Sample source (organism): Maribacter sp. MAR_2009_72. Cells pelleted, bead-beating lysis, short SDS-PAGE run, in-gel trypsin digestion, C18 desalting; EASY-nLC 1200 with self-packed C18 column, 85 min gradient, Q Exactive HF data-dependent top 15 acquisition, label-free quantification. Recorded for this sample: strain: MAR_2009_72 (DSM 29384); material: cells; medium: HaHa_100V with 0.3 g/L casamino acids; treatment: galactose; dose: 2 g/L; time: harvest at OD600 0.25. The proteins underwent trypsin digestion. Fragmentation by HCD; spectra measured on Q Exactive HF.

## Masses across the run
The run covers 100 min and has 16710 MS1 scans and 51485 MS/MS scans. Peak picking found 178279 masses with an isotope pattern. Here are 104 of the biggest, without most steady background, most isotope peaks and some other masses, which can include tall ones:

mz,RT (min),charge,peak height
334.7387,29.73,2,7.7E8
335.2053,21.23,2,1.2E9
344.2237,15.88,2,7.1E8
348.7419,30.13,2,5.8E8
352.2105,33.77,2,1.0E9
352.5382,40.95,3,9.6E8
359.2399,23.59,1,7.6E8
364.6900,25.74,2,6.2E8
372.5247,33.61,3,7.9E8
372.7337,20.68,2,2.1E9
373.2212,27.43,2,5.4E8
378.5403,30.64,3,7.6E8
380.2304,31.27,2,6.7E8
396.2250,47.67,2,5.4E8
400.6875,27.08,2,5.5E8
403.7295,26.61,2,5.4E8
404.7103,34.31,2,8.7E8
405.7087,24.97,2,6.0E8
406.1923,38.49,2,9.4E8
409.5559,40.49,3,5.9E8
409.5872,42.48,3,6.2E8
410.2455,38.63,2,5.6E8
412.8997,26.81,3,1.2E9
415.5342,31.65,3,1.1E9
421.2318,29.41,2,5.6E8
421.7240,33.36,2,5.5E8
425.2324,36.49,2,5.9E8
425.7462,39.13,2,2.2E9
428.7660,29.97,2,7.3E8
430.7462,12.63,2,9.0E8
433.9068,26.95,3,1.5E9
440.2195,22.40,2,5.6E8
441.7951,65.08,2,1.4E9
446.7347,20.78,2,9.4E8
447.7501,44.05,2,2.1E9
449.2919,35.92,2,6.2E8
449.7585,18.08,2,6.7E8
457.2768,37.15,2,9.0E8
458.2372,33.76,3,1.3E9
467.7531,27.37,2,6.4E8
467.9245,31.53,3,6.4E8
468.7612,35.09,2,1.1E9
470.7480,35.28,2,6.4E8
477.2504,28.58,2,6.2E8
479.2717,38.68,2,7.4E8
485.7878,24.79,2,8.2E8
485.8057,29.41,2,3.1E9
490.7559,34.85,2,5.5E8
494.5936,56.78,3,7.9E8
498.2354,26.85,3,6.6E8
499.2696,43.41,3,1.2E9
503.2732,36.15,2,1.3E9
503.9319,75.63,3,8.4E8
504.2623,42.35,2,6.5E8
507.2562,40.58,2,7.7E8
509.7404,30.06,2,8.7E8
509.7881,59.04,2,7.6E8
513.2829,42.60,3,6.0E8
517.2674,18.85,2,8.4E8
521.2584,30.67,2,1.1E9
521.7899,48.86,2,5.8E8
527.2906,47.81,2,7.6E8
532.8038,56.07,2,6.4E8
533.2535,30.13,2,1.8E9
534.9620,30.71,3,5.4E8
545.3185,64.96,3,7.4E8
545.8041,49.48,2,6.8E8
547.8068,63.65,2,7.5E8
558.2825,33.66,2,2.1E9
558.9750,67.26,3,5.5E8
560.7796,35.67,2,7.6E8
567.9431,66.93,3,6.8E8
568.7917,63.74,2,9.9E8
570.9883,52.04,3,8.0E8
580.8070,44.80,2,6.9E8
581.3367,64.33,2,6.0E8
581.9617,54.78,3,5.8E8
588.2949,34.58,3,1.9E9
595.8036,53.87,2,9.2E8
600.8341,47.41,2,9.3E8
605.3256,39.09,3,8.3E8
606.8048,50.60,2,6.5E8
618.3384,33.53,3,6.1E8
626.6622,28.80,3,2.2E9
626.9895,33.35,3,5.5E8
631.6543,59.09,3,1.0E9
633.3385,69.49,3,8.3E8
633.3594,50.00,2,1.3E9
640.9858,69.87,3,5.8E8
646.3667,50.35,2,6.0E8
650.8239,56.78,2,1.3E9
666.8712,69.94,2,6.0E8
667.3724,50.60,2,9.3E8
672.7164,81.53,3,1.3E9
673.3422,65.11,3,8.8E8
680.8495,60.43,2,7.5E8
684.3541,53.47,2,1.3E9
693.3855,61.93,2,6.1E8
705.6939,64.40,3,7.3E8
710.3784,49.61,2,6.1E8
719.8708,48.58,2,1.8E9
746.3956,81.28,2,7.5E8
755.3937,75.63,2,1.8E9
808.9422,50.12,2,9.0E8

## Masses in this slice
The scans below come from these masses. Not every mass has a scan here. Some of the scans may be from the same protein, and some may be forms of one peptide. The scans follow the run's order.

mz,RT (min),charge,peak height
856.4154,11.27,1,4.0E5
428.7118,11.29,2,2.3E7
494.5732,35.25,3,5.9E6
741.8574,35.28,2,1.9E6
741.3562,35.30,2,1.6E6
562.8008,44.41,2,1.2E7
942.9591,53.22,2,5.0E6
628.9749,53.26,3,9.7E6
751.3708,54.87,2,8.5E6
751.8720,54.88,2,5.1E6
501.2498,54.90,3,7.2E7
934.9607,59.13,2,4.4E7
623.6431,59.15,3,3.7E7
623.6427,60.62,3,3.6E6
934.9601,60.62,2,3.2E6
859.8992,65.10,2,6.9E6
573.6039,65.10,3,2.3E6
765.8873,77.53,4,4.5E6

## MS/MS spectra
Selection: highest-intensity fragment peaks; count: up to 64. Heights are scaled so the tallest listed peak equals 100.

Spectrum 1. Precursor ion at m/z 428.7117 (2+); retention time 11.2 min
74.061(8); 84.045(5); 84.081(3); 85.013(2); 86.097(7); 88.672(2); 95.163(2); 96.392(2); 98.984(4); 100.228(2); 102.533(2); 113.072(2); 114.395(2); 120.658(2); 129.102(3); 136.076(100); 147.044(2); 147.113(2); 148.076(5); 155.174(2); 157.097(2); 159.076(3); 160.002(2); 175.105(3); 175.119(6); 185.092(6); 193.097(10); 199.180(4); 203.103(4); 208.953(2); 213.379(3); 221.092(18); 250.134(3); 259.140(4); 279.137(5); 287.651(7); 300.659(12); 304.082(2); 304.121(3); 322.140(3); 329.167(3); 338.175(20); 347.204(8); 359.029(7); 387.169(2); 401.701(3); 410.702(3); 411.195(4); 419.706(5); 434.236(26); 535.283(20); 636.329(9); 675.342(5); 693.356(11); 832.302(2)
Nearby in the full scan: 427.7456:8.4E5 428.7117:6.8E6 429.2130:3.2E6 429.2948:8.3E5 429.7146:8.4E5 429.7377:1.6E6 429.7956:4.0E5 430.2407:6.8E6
Marked peaks:
- Imm-T, 74.061
- Imm-Y, 136.076
- int GT, 159.076
- y1, 175.119
- int TT-H2O, 185.092
- a2, 193.097
- int TT, 203.103
- b2, 221.092
- y2-NH3, 259.140
- b3, 322.140
- y7-H2O++, 338.175
- y3, 347.204
- p-H2O++, 419.706
- y4, 434.236
- y5, 535.283
- y6, 636.329
- y7-H2O, 675.342
- y7, 693.356
Best candidate: YGTTSATR (prob. 99%)

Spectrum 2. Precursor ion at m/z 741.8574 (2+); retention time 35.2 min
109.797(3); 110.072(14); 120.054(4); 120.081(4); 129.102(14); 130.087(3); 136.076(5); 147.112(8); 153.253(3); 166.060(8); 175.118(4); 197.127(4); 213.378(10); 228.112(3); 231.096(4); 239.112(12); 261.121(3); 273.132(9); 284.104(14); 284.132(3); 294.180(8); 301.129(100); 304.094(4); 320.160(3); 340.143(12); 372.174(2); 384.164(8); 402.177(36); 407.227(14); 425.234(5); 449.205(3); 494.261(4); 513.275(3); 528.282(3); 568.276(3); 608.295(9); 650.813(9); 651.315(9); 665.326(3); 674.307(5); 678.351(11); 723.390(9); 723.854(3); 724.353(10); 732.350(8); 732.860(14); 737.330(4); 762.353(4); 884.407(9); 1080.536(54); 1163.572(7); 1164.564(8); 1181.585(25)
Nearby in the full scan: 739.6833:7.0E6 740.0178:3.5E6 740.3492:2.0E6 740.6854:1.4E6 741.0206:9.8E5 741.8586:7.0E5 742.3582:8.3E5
Marked peaks:
- Imm-H, 110.072
- Imm-F, 120.081
- y1-H2O, 129.102
- y1-NH3, 130.087
- Imm-Y, 136.076
- y1, 147.112
- int PV, 197.127
- int HT, 239.112
- int PY, 261.121
- a2, 273.132
- b2, 301.129
- b3-H2O, 384.164
- b3, 402.177
- y3, 407.227
- y4, 494.261
- y5, 608.295
- y11-H2O++, 650.813
- y11-NH3++, 651.315
- p-H2O++, 732.350
- y7, 884.407
- y9, 1080.536
- y10-H2O, 1163.572
- y10-NH3, 1164.564
- y10, 1181.585
Best candidate: YHTPVFENSPYK at M+1 (prob. 99%)

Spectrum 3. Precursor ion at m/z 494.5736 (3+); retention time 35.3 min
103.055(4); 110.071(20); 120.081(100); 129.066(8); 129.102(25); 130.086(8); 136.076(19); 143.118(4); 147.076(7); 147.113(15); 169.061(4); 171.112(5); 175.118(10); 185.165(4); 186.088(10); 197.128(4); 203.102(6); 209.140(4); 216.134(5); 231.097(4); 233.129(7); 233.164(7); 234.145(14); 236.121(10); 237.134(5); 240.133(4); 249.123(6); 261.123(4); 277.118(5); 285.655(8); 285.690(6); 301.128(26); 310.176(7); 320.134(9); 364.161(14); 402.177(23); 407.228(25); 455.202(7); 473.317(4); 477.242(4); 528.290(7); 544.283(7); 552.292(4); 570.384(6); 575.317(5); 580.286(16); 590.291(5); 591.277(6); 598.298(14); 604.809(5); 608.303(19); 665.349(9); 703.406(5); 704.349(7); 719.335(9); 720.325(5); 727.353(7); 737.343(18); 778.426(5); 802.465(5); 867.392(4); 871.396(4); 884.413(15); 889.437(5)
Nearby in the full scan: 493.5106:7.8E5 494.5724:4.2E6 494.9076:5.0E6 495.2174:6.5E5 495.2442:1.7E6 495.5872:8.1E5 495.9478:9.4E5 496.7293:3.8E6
Marked peaks:
- Imm-H, 110.071
- Imm-F, 120.081
- y1-H2O, 129.102
- y1-NH3, 130.086
- Imm-Y, 136.076
- y2-NH3++, 147.076
- y1, 147.113
- int PV, 197.128
- int PY-CO, 233.129
- int FE-CO, 249.123
- int PY, 261.123
- int FE, 277.118
- b2, 301.128
- y2, 310.176
- b3, 402.177
- y3, 407.228
- b5-H2O, 580.286
- y5-H2O, 590.291
- y5-NH3, 591.277
- b5, 598.298
- y5, 608.303
- y6-H2O, 719.335
- y6-NH3, 720.325
- b6-H2O, 727.353
- y6, 737.343
- y7-NH3, 867.392
- y7, 884.413
Best candidate: YHTPVFENSPYK (prob. 99%)

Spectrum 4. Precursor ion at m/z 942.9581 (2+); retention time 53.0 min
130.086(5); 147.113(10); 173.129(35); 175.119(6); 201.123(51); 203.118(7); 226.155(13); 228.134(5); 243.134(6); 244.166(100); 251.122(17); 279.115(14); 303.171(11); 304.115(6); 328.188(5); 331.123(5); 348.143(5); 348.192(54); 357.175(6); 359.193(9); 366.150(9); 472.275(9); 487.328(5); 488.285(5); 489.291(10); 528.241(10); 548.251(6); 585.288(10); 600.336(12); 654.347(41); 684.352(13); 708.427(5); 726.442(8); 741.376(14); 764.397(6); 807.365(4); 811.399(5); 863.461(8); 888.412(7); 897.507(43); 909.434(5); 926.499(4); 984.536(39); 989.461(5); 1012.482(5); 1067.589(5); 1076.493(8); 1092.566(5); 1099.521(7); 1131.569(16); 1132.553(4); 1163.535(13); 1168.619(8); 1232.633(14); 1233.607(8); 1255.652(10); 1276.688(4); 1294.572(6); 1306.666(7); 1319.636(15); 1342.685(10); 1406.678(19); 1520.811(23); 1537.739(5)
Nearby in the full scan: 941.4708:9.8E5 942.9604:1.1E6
Marked peaks:
- y1-NH3, 130.086
- y1, 147.113
- a2, 173.129
- b2, 201.123
- y2-H2O, 226.155
- y2, 244.166
- int FM-CO, 251.122
- int FM, 279.115
- b3, 348.192
- int QLD, 357.175
- y3, 359.193
- int FMS, 366.150
- y4, 472.275
- b5-H2O, 548.251
- y5, 600.336
- int PSLQLD, 654.347
- y8, 897.507
- y9, 984.536
- y10, 1131.569
- y11-CH4SO, 1168.619
- y11, 1232.633
- y12-CH4SO, 1255.652
- y12, 1319.636
- y13-CH4SO, 1342.685
- y13, 1406.678
- y14, 1537.739
Best candidate: TVFMSSTM(+15.99)SPSLQLDPK (prob. 99%)

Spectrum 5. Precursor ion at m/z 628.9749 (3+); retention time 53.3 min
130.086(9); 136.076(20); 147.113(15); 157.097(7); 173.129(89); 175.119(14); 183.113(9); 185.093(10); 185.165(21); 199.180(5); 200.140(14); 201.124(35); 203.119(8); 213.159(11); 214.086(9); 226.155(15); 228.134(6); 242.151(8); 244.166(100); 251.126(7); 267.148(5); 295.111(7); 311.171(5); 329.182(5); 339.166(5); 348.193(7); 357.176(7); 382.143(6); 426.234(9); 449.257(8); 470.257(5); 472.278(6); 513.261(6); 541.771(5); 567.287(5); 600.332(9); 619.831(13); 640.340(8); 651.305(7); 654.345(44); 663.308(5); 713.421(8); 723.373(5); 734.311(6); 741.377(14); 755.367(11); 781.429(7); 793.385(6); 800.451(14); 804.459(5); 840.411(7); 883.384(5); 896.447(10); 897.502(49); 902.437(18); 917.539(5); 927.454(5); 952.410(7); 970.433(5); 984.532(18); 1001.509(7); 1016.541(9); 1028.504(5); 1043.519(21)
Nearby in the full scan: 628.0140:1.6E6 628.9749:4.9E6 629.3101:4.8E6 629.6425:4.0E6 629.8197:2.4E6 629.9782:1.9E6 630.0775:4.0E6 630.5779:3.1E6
Same neutral mass as scan 4, at another charge and at about the same time. Recurring here: that scan's b2, b3, y1, y2, y4, y5, y8 and y9.
Marked peaks:
- y1-NH3, 130.086
- y1, 147.113
- int SP-CO, 157.097
- a2, 173.129
- b2-H2O, 183.113
- int SP, 185.093
- b2, 201.124
- y2-H2O, 226.155
- int LQ, 242.151
- y2, 244.166
- int SLQ-H2O, 311.171
- int SLQ, 329.182
- b3, 348.193
- int QLD, 357.176
- int PSLQ, 426.234
- y8++, 449.257
- y4, 472.278
- y5, 600.332
- int PSLQLD, 654.345
- y6, 713.421
- y7, 800.451
- y8, 897.502
- y9, 984.532
Best candidate: TVFMSSTM(+15.99)SPSLQLDPK (prob. 60%) or TVFM(+15.99)SSTMSPSLQLDPK (prob. 40%)
These differ only in where the modification sits.

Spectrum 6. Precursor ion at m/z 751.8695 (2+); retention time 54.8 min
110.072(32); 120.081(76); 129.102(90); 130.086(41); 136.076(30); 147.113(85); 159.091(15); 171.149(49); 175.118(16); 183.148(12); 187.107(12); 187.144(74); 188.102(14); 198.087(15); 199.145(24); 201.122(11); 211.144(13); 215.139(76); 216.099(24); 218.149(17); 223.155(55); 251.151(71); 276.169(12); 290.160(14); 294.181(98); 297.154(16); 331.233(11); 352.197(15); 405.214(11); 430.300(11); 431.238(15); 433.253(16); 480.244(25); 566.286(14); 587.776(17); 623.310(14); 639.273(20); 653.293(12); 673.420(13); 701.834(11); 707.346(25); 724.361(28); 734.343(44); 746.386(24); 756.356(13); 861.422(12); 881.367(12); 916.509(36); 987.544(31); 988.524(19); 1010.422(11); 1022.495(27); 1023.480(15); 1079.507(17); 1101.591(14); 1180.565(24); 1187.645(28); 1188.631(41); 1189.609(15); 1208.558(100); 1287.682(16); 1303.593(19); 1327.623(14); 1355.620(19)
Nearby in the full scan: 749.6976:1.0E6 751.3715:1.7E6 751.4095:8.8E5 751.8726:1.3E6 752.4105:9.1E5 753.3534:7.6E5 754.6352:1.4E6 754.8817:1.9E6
Marked peaks:
- Imm-F, 120.081
- y1-H2O, 129.102
- y1-NH3, 130.086
- y1, 147.113
- a2, 171.149
- b2, 199.145
- y2-H2O, 276.169
- y2, 294.181
- y3-H2O, 405.214
- y4, 480.244
- y9++, 587.776
- y11++, 701.834
- b6, 746.386
- y6, 756.356
- b8, 1022.495
- b9, 1079.507
- a10, 1180.565
- b10, 1208.558
- y10, 1303.593
- a11, 1327.623
- b11, 1355.620
Best candidate: VVEFRDFEGEFK at M+1 (prob. 99%)

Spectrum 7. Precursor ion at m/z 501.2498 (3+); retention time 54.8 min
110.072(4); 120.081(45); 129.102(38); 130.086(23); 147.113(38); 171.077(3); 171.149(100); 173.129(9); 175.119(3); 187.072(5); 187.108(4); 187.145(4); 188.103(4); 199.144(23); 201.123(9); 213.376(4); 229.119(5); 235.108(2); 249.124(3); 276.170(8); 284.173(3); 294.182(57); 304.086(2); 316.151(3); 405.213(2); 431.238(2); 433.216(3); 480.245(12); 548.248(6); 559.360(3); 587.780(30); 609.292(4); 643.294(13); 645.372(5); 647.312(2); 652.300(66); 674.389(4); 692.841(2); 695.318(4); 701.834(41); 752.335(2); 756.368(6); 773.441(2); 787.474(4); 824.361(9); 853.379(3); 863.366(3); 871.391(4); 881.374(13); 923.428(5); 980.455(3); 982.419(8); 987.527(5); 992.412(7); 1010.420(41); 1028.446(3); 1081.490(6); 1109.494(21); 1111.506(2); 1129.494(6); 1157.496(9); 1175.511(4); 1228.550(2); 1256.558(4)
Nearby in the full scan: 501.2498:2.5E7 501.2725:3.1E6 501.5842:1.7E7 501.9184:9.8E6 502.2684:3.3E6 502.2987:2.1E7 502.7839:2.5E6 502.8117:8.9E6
Marked peaks:
- Imm-F, 120.081
- y1-H2O, 129.102
- y1-NH3, 130.086
- y1, 147.113
- a2, 171.149
- int EG, 187.072
- b2, 199.144
- int VE-CO, 201.123
- int VE, 229.119
- y2-H2O, 276.170
- y2, 294.182
- y3-H2O, 405.213
- y4, 480.245
- int EFRD, 548.248
- y9++, 587.780
- y5, 609.292
- y10-H2O++, 643.294
- y10++, 652.300
- y11++, 701.834
- y7-H2O, 853.379
- y7, 871.391
Best candidate: VVEFRDFEGEFK (prob. 99%)

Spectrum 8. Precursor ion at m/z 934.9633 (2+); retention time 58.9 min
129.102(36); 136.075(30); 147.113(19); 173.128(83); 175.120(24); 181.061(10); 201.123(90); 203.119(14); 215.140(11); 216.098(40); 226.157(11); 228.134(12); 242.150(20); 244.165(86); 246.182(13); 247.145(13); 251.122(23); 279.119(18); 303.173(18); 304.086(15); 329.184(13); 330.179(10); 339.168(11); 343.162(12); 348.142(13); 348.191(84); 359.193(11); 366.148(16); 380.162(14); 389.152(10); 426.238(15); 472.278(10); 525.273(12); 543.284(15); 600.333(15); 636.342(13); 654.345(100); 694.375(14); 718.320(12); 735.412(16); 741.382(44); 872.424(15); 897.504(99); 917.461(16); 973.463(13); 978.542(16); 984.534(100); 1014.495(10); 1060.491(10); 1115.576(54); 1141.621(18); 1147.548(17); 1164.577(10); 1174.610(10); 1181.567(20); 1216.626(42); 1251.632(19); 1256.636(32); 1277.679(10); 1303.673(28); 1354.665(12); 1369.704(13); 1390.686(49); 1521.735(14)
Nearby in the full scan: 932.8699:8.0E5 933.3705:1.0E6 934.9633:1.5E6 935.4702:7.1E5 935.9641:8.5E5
Relative to scan 4, this peptide measures about 15.99 Da lighter. The peaks in common include that scan's b3, y1, y2, y3, y4, y5, y8 and y9. Shifted by that mass: that scan's y10 to 1115.576, y11 to 1216.626, y13 to 1390.686, y14 to 1521.735.
Marked peaks:
- y1-H2O, 129.102
- y1, 147.113
- a2, 173.128
- b2, 201.123
- y2-H2O, 226.157
- int LQ, 242.150
- y2, 244.165
- int VF, 247.145
- int FM-CO, 251.122
- int FM, 279.119
- int SLQ, 329.184
- b3-H2O, 330.179
- b3, 348.191
- y3, 359.193
- int FMS, 366.148
- int PSLQ, 426.238
- y4, 472.278
- y5, 600.333
- int PSLQLD, 654.345
- y8, 897.504
- y9, 984.534
- y10, 1115.576
- y11, 1216.626
- y13, 1390.686
- y14, 1521.735
Best candidate: TVFMSSTMSPSLQLDPK (prob. 99%)

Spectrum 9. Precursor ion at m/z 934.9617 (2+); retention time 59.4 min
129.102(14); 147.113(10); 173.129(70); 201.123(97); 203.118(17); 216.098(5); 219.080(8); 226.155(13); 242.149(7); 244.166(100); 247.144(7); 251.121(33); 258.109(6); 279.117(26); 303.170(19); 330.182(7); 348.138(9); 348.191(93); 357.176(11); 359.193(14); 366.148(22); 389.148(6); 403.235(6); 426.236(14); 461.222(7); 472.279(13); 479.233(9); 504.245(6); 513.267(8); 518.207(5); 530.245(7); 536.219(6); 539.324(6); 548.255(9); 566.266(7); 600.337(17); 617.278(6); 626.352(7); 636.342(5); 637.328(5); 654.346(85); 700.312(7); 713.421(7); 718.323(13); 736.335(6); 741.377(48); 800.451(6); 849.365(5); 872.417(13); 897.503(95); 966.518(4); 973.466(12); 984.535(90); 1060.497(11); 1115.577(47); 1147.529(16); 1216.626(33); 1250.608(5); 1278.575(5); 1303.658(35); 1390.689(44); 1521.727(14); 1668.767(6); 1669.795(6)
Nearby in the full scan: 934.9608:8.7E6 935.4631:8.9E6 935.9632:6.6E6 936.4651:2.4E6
Same precursor as scan 8. Recurring here: that scan's y4, y5, y8, y9, y10, y11, y13 and y14.
Marked peaks:
- y1-H2O, 129.102
- y1, 147.113
- a2, 173.129
- b2, 201.123
- int MS, 219.080
- y2-H2O, 226.155
- int LQ, 242.149
- y2, 244.166
- int VF, 247.144
- int FM-CO, 251.121
- int FM, 279.117
- b3-H2O, 330.182
- int FMS-H2O, 348.138
- b3, 348.191
- int QLD, 357.176
- y3, 359.193
- int FMS, 366.148
- int PSLQ, 426.236
- b4-H2O, 461.222
- y4, 472.279
- b4, 479.233
- b5-H2O, 548.255
- b5, 566.266
- y5, 600.337
- int PSLQLD, 654.346
- y6, 713.421
- b7-H2O, 736.335
- y7, 800.451
- y8, 897.503
- y9-H2O, 966.518
- y9, 984.535
- y10, 1115.577
- y11, 1216.626
- y12, 1303.658
- y13, 1390.689
- y14, 1521.727
Best candidate: TVFMSSTMSPSLQLDPK (prob. 99%)

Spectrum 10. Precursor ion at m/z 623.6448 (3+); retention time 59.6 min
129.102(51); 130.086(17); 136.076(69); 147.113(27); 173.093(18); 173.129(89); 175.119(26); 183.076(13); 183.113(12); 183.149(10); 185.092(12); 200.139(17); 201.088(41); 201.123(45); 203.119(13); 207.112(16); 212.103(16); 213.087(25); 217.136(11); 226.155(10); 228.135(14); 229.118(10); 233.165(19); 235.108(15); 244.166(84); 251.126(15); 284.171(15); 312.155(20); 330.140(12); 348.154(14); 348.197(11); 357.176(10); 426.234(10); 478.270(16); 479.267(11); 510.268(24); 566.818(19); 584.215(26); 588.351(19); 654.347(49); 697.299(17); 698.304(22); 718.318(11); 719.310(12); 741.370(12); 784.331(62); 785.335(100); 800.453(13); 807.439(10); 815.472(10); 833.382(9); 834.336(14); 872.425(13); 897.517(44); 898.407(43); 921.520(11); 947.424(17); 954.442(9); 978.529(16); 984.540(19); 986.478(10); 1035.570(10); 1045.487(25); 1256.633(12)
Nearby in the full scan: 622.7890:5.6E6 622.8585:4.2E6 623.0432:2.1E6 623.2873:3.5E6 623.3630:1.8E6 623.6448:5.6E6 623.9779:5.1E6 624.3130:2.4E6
The same neutral mass as scan 8, in a different charge state. The peaks in common include scan 8's b2, b3, y1, y2, y8 and y9.
Marked peaks:
- y1-H2O, 129.102
- y1-NH3, 130.086
- y1, 147.113
- a2, 173.129
- b2-H2O, 183.113
- b2, 201.123
- y2-H2O, 226.155
- y2, 244.166
- b3, 348.197
- int QLD, 357.176
- int PSLQ, 426.234
- int PSLQLD, 654.347
- y7, 800.453
- y8, 897.517
- y9, 984.540
Best candidate: TVFMSSTMSPSLQLDPK (prob. 90%)
Probably co-isolated: LDFDRDANPDVMLNFNTPEHK, charge 4, m/z 622.79; its peaks: b2 229.118, y2 284.171, y4 510.268, b7 833.382, y7 872.425, b8 947.424, y8 986.478

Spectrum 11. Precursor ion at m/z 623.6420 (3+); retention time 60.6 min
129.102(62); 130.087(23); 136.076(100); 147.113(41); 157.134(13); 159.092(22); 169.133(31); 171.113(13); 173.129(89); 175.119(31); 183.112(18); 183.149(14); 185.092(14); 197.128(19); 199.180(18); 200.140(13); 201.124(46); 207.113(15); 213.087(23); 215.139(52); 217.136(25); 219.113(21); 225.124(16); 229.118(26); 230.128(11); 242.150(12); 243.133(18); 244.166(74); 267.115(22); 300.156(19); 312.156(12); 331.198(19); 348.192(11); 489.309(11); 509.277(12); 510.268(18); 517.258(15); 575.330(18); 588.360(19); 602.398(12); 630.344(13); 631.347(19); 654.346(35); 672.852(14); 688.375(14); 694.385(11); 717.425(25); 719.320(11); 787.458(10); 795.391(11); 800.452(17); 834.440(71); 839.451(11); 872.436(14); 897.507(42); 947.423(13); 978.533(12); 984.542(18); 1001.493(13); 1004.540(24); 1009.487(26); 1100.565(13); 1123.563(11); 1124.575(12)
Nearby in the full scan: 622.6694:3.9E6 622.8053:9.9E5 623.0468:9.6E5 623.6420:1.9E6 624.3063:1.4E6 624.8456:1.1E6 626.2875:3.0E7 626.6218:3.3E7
The same neutral mass as scan 9, in a different charge state. Shared peaks include scan 9's b2, b3, y1, y2, y7, y8 and y9.
Marked peaks:
- y1-H2O, 129.102
- y1-NH3, 130.087
- y1, 147.113
- a2, 173.129
- b2-H2O, 183.112
- b2, 201.124
- y2, 244.166
- b3, 348.192
- int PSLQLD, 654.346
- y7, 800.452
- y8, 897.507
- y9, 984.542
Best candidate: TVFMSSTMSPSLQLDPK (prob. 90%)

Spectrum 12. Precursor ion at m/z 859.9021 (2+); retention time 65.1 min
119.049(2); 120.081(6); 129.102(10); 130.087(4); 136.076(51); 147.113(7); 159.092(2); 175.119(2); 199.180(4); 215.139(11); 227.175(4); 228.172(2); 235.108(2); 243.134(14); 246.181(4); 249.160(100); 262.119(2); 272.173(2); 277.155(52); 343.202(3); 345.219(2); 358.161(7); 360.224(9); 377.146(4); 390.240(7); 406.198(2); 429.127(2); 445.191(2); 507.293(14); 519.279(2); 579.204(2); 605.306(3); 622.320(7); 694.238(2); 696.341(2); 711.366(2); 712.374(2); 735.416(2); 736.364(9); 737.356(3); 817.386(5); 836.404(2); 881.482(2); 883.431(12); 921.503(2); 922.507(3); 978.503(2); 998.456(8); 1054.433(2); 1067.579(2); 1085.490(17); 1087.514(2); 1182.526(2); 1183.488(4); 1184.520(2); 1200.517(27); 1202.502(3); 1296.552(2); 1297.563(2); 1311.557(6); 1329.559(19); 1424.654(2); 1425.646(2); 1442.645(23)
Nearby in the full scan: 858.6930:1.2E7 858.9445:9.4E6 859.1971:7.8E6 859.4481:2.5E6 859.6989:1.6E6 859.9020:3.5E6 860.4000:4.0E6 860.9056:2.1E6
Marked peaks:
- Imm-F, 120.081
- y1-H2O, 129.102
- y1-NH3, 130.087
- Imm-Y, 136.076
- y1, 147.113
- int IL-CO, 199.180
- int LE-CO, 215.139
- int IL, 227.175
- y2-H2O, 228.172
- int LE, 243.134
- y2, 246.181
- a2, 249.160
- int FN, 262.119
- b2, 277.155
- y3-NH3, 343.202
- int LED, 358.161
- y3, 360.224
- int DFN, 377.146
- b3, 390.240
- int LEDS, 445.191
- y4, 507.293
- b4, 519.279
- y5, 622.320
- y6, 736.364
- y7, 883.431
- y8, 998.456
- y9, 1085.490
- y10-NH3, 1183.488
- y10, 1200.517
- y11-H2O, 1311.557
- y11, 1329.559
- y12, 1442.645
Best candidate: YILEDSDFNDFNVK (prob. 99%)

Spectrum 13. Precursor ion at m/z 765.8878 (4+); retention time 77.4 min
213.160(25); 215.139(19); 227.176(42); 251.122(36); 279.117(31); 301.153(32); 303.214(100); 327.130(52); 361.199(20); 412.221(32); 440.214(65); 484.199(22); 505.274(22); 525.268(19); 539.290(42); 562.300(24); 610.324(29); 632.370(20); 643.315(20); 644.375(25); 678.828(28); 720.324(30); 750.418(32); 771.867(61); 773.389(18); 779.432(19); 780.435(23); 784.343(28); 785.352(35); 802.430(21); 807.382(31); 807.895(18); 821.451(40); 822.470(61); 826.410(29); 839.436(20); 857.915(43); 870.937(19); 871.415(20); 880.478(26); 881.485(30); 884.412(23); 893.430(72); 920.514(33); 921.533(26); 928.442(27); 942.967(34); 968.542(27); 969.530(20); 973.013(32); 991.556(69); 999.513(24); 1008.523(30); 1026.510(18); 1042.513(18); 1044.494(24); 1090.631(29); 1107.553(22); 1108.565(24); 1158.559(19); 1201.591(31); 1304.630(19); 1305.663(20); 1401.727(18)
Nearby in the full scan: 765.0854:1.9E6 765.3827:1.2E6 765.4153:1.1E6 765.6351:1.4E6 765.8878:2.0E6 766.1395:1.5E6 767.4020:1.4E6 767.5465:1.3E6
Marked peaks:
- y2, 303.214
- y4, 505.274
- y11++, 643.315
- y12++, 678.828
- y13++, 771.867
- y14++, 807.382
- y15++, 857.915
- y16-H2O++, 884.412
- y16++, 893.430
- y17++, 942.967
- y18++, 999.513
- y20++, 1107.553
- y22++, 1201.591
Best candidate: SILSSGLSTSELVATAWASASTYRDSDKR at M+1 (prob. 90%)

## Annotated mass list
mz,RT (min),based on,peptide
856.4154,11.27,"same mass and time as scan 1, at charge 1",YGTTSATR
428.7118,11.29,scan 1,YGTTSATR
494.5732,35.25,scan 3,YHTPVFENSPYK
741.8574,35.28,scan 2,YHTPVFENSPYK at M+1
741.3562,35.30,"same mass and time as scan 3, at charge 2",YHTPVFENSPYK
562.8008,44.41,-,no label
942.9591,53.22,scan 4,TVFMSSTM(+15.99)SPSLQLDPK
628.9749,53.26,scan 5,TVFMSSTM(+15.99)SPSLQLDPK (site uncertain)
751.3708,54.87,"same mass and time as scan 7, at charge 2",VVEFRDFEGEFK
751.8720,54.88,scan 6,VVEFRDFEGEFK at M+1
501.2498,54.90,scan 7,VVEFRDFEGEFK
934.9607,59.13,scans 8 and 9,TVFMSSTMSPSLQLDPK
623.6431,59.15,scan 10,TVFMSSTMSPSLQLDPK
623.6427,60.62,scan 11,TVFMSSTMSPSLQLDPK
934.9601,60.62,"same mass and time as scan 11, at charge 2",TVFMSSTMSPSLQLDPK
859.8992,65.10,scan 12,YILEDSDFNDFNVK
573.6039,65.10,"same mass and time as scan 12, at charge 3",YILEDSDFNDFNVK
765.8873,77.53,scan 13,SILSSGLSTSELVATAWASASTYRDSDKR at M+1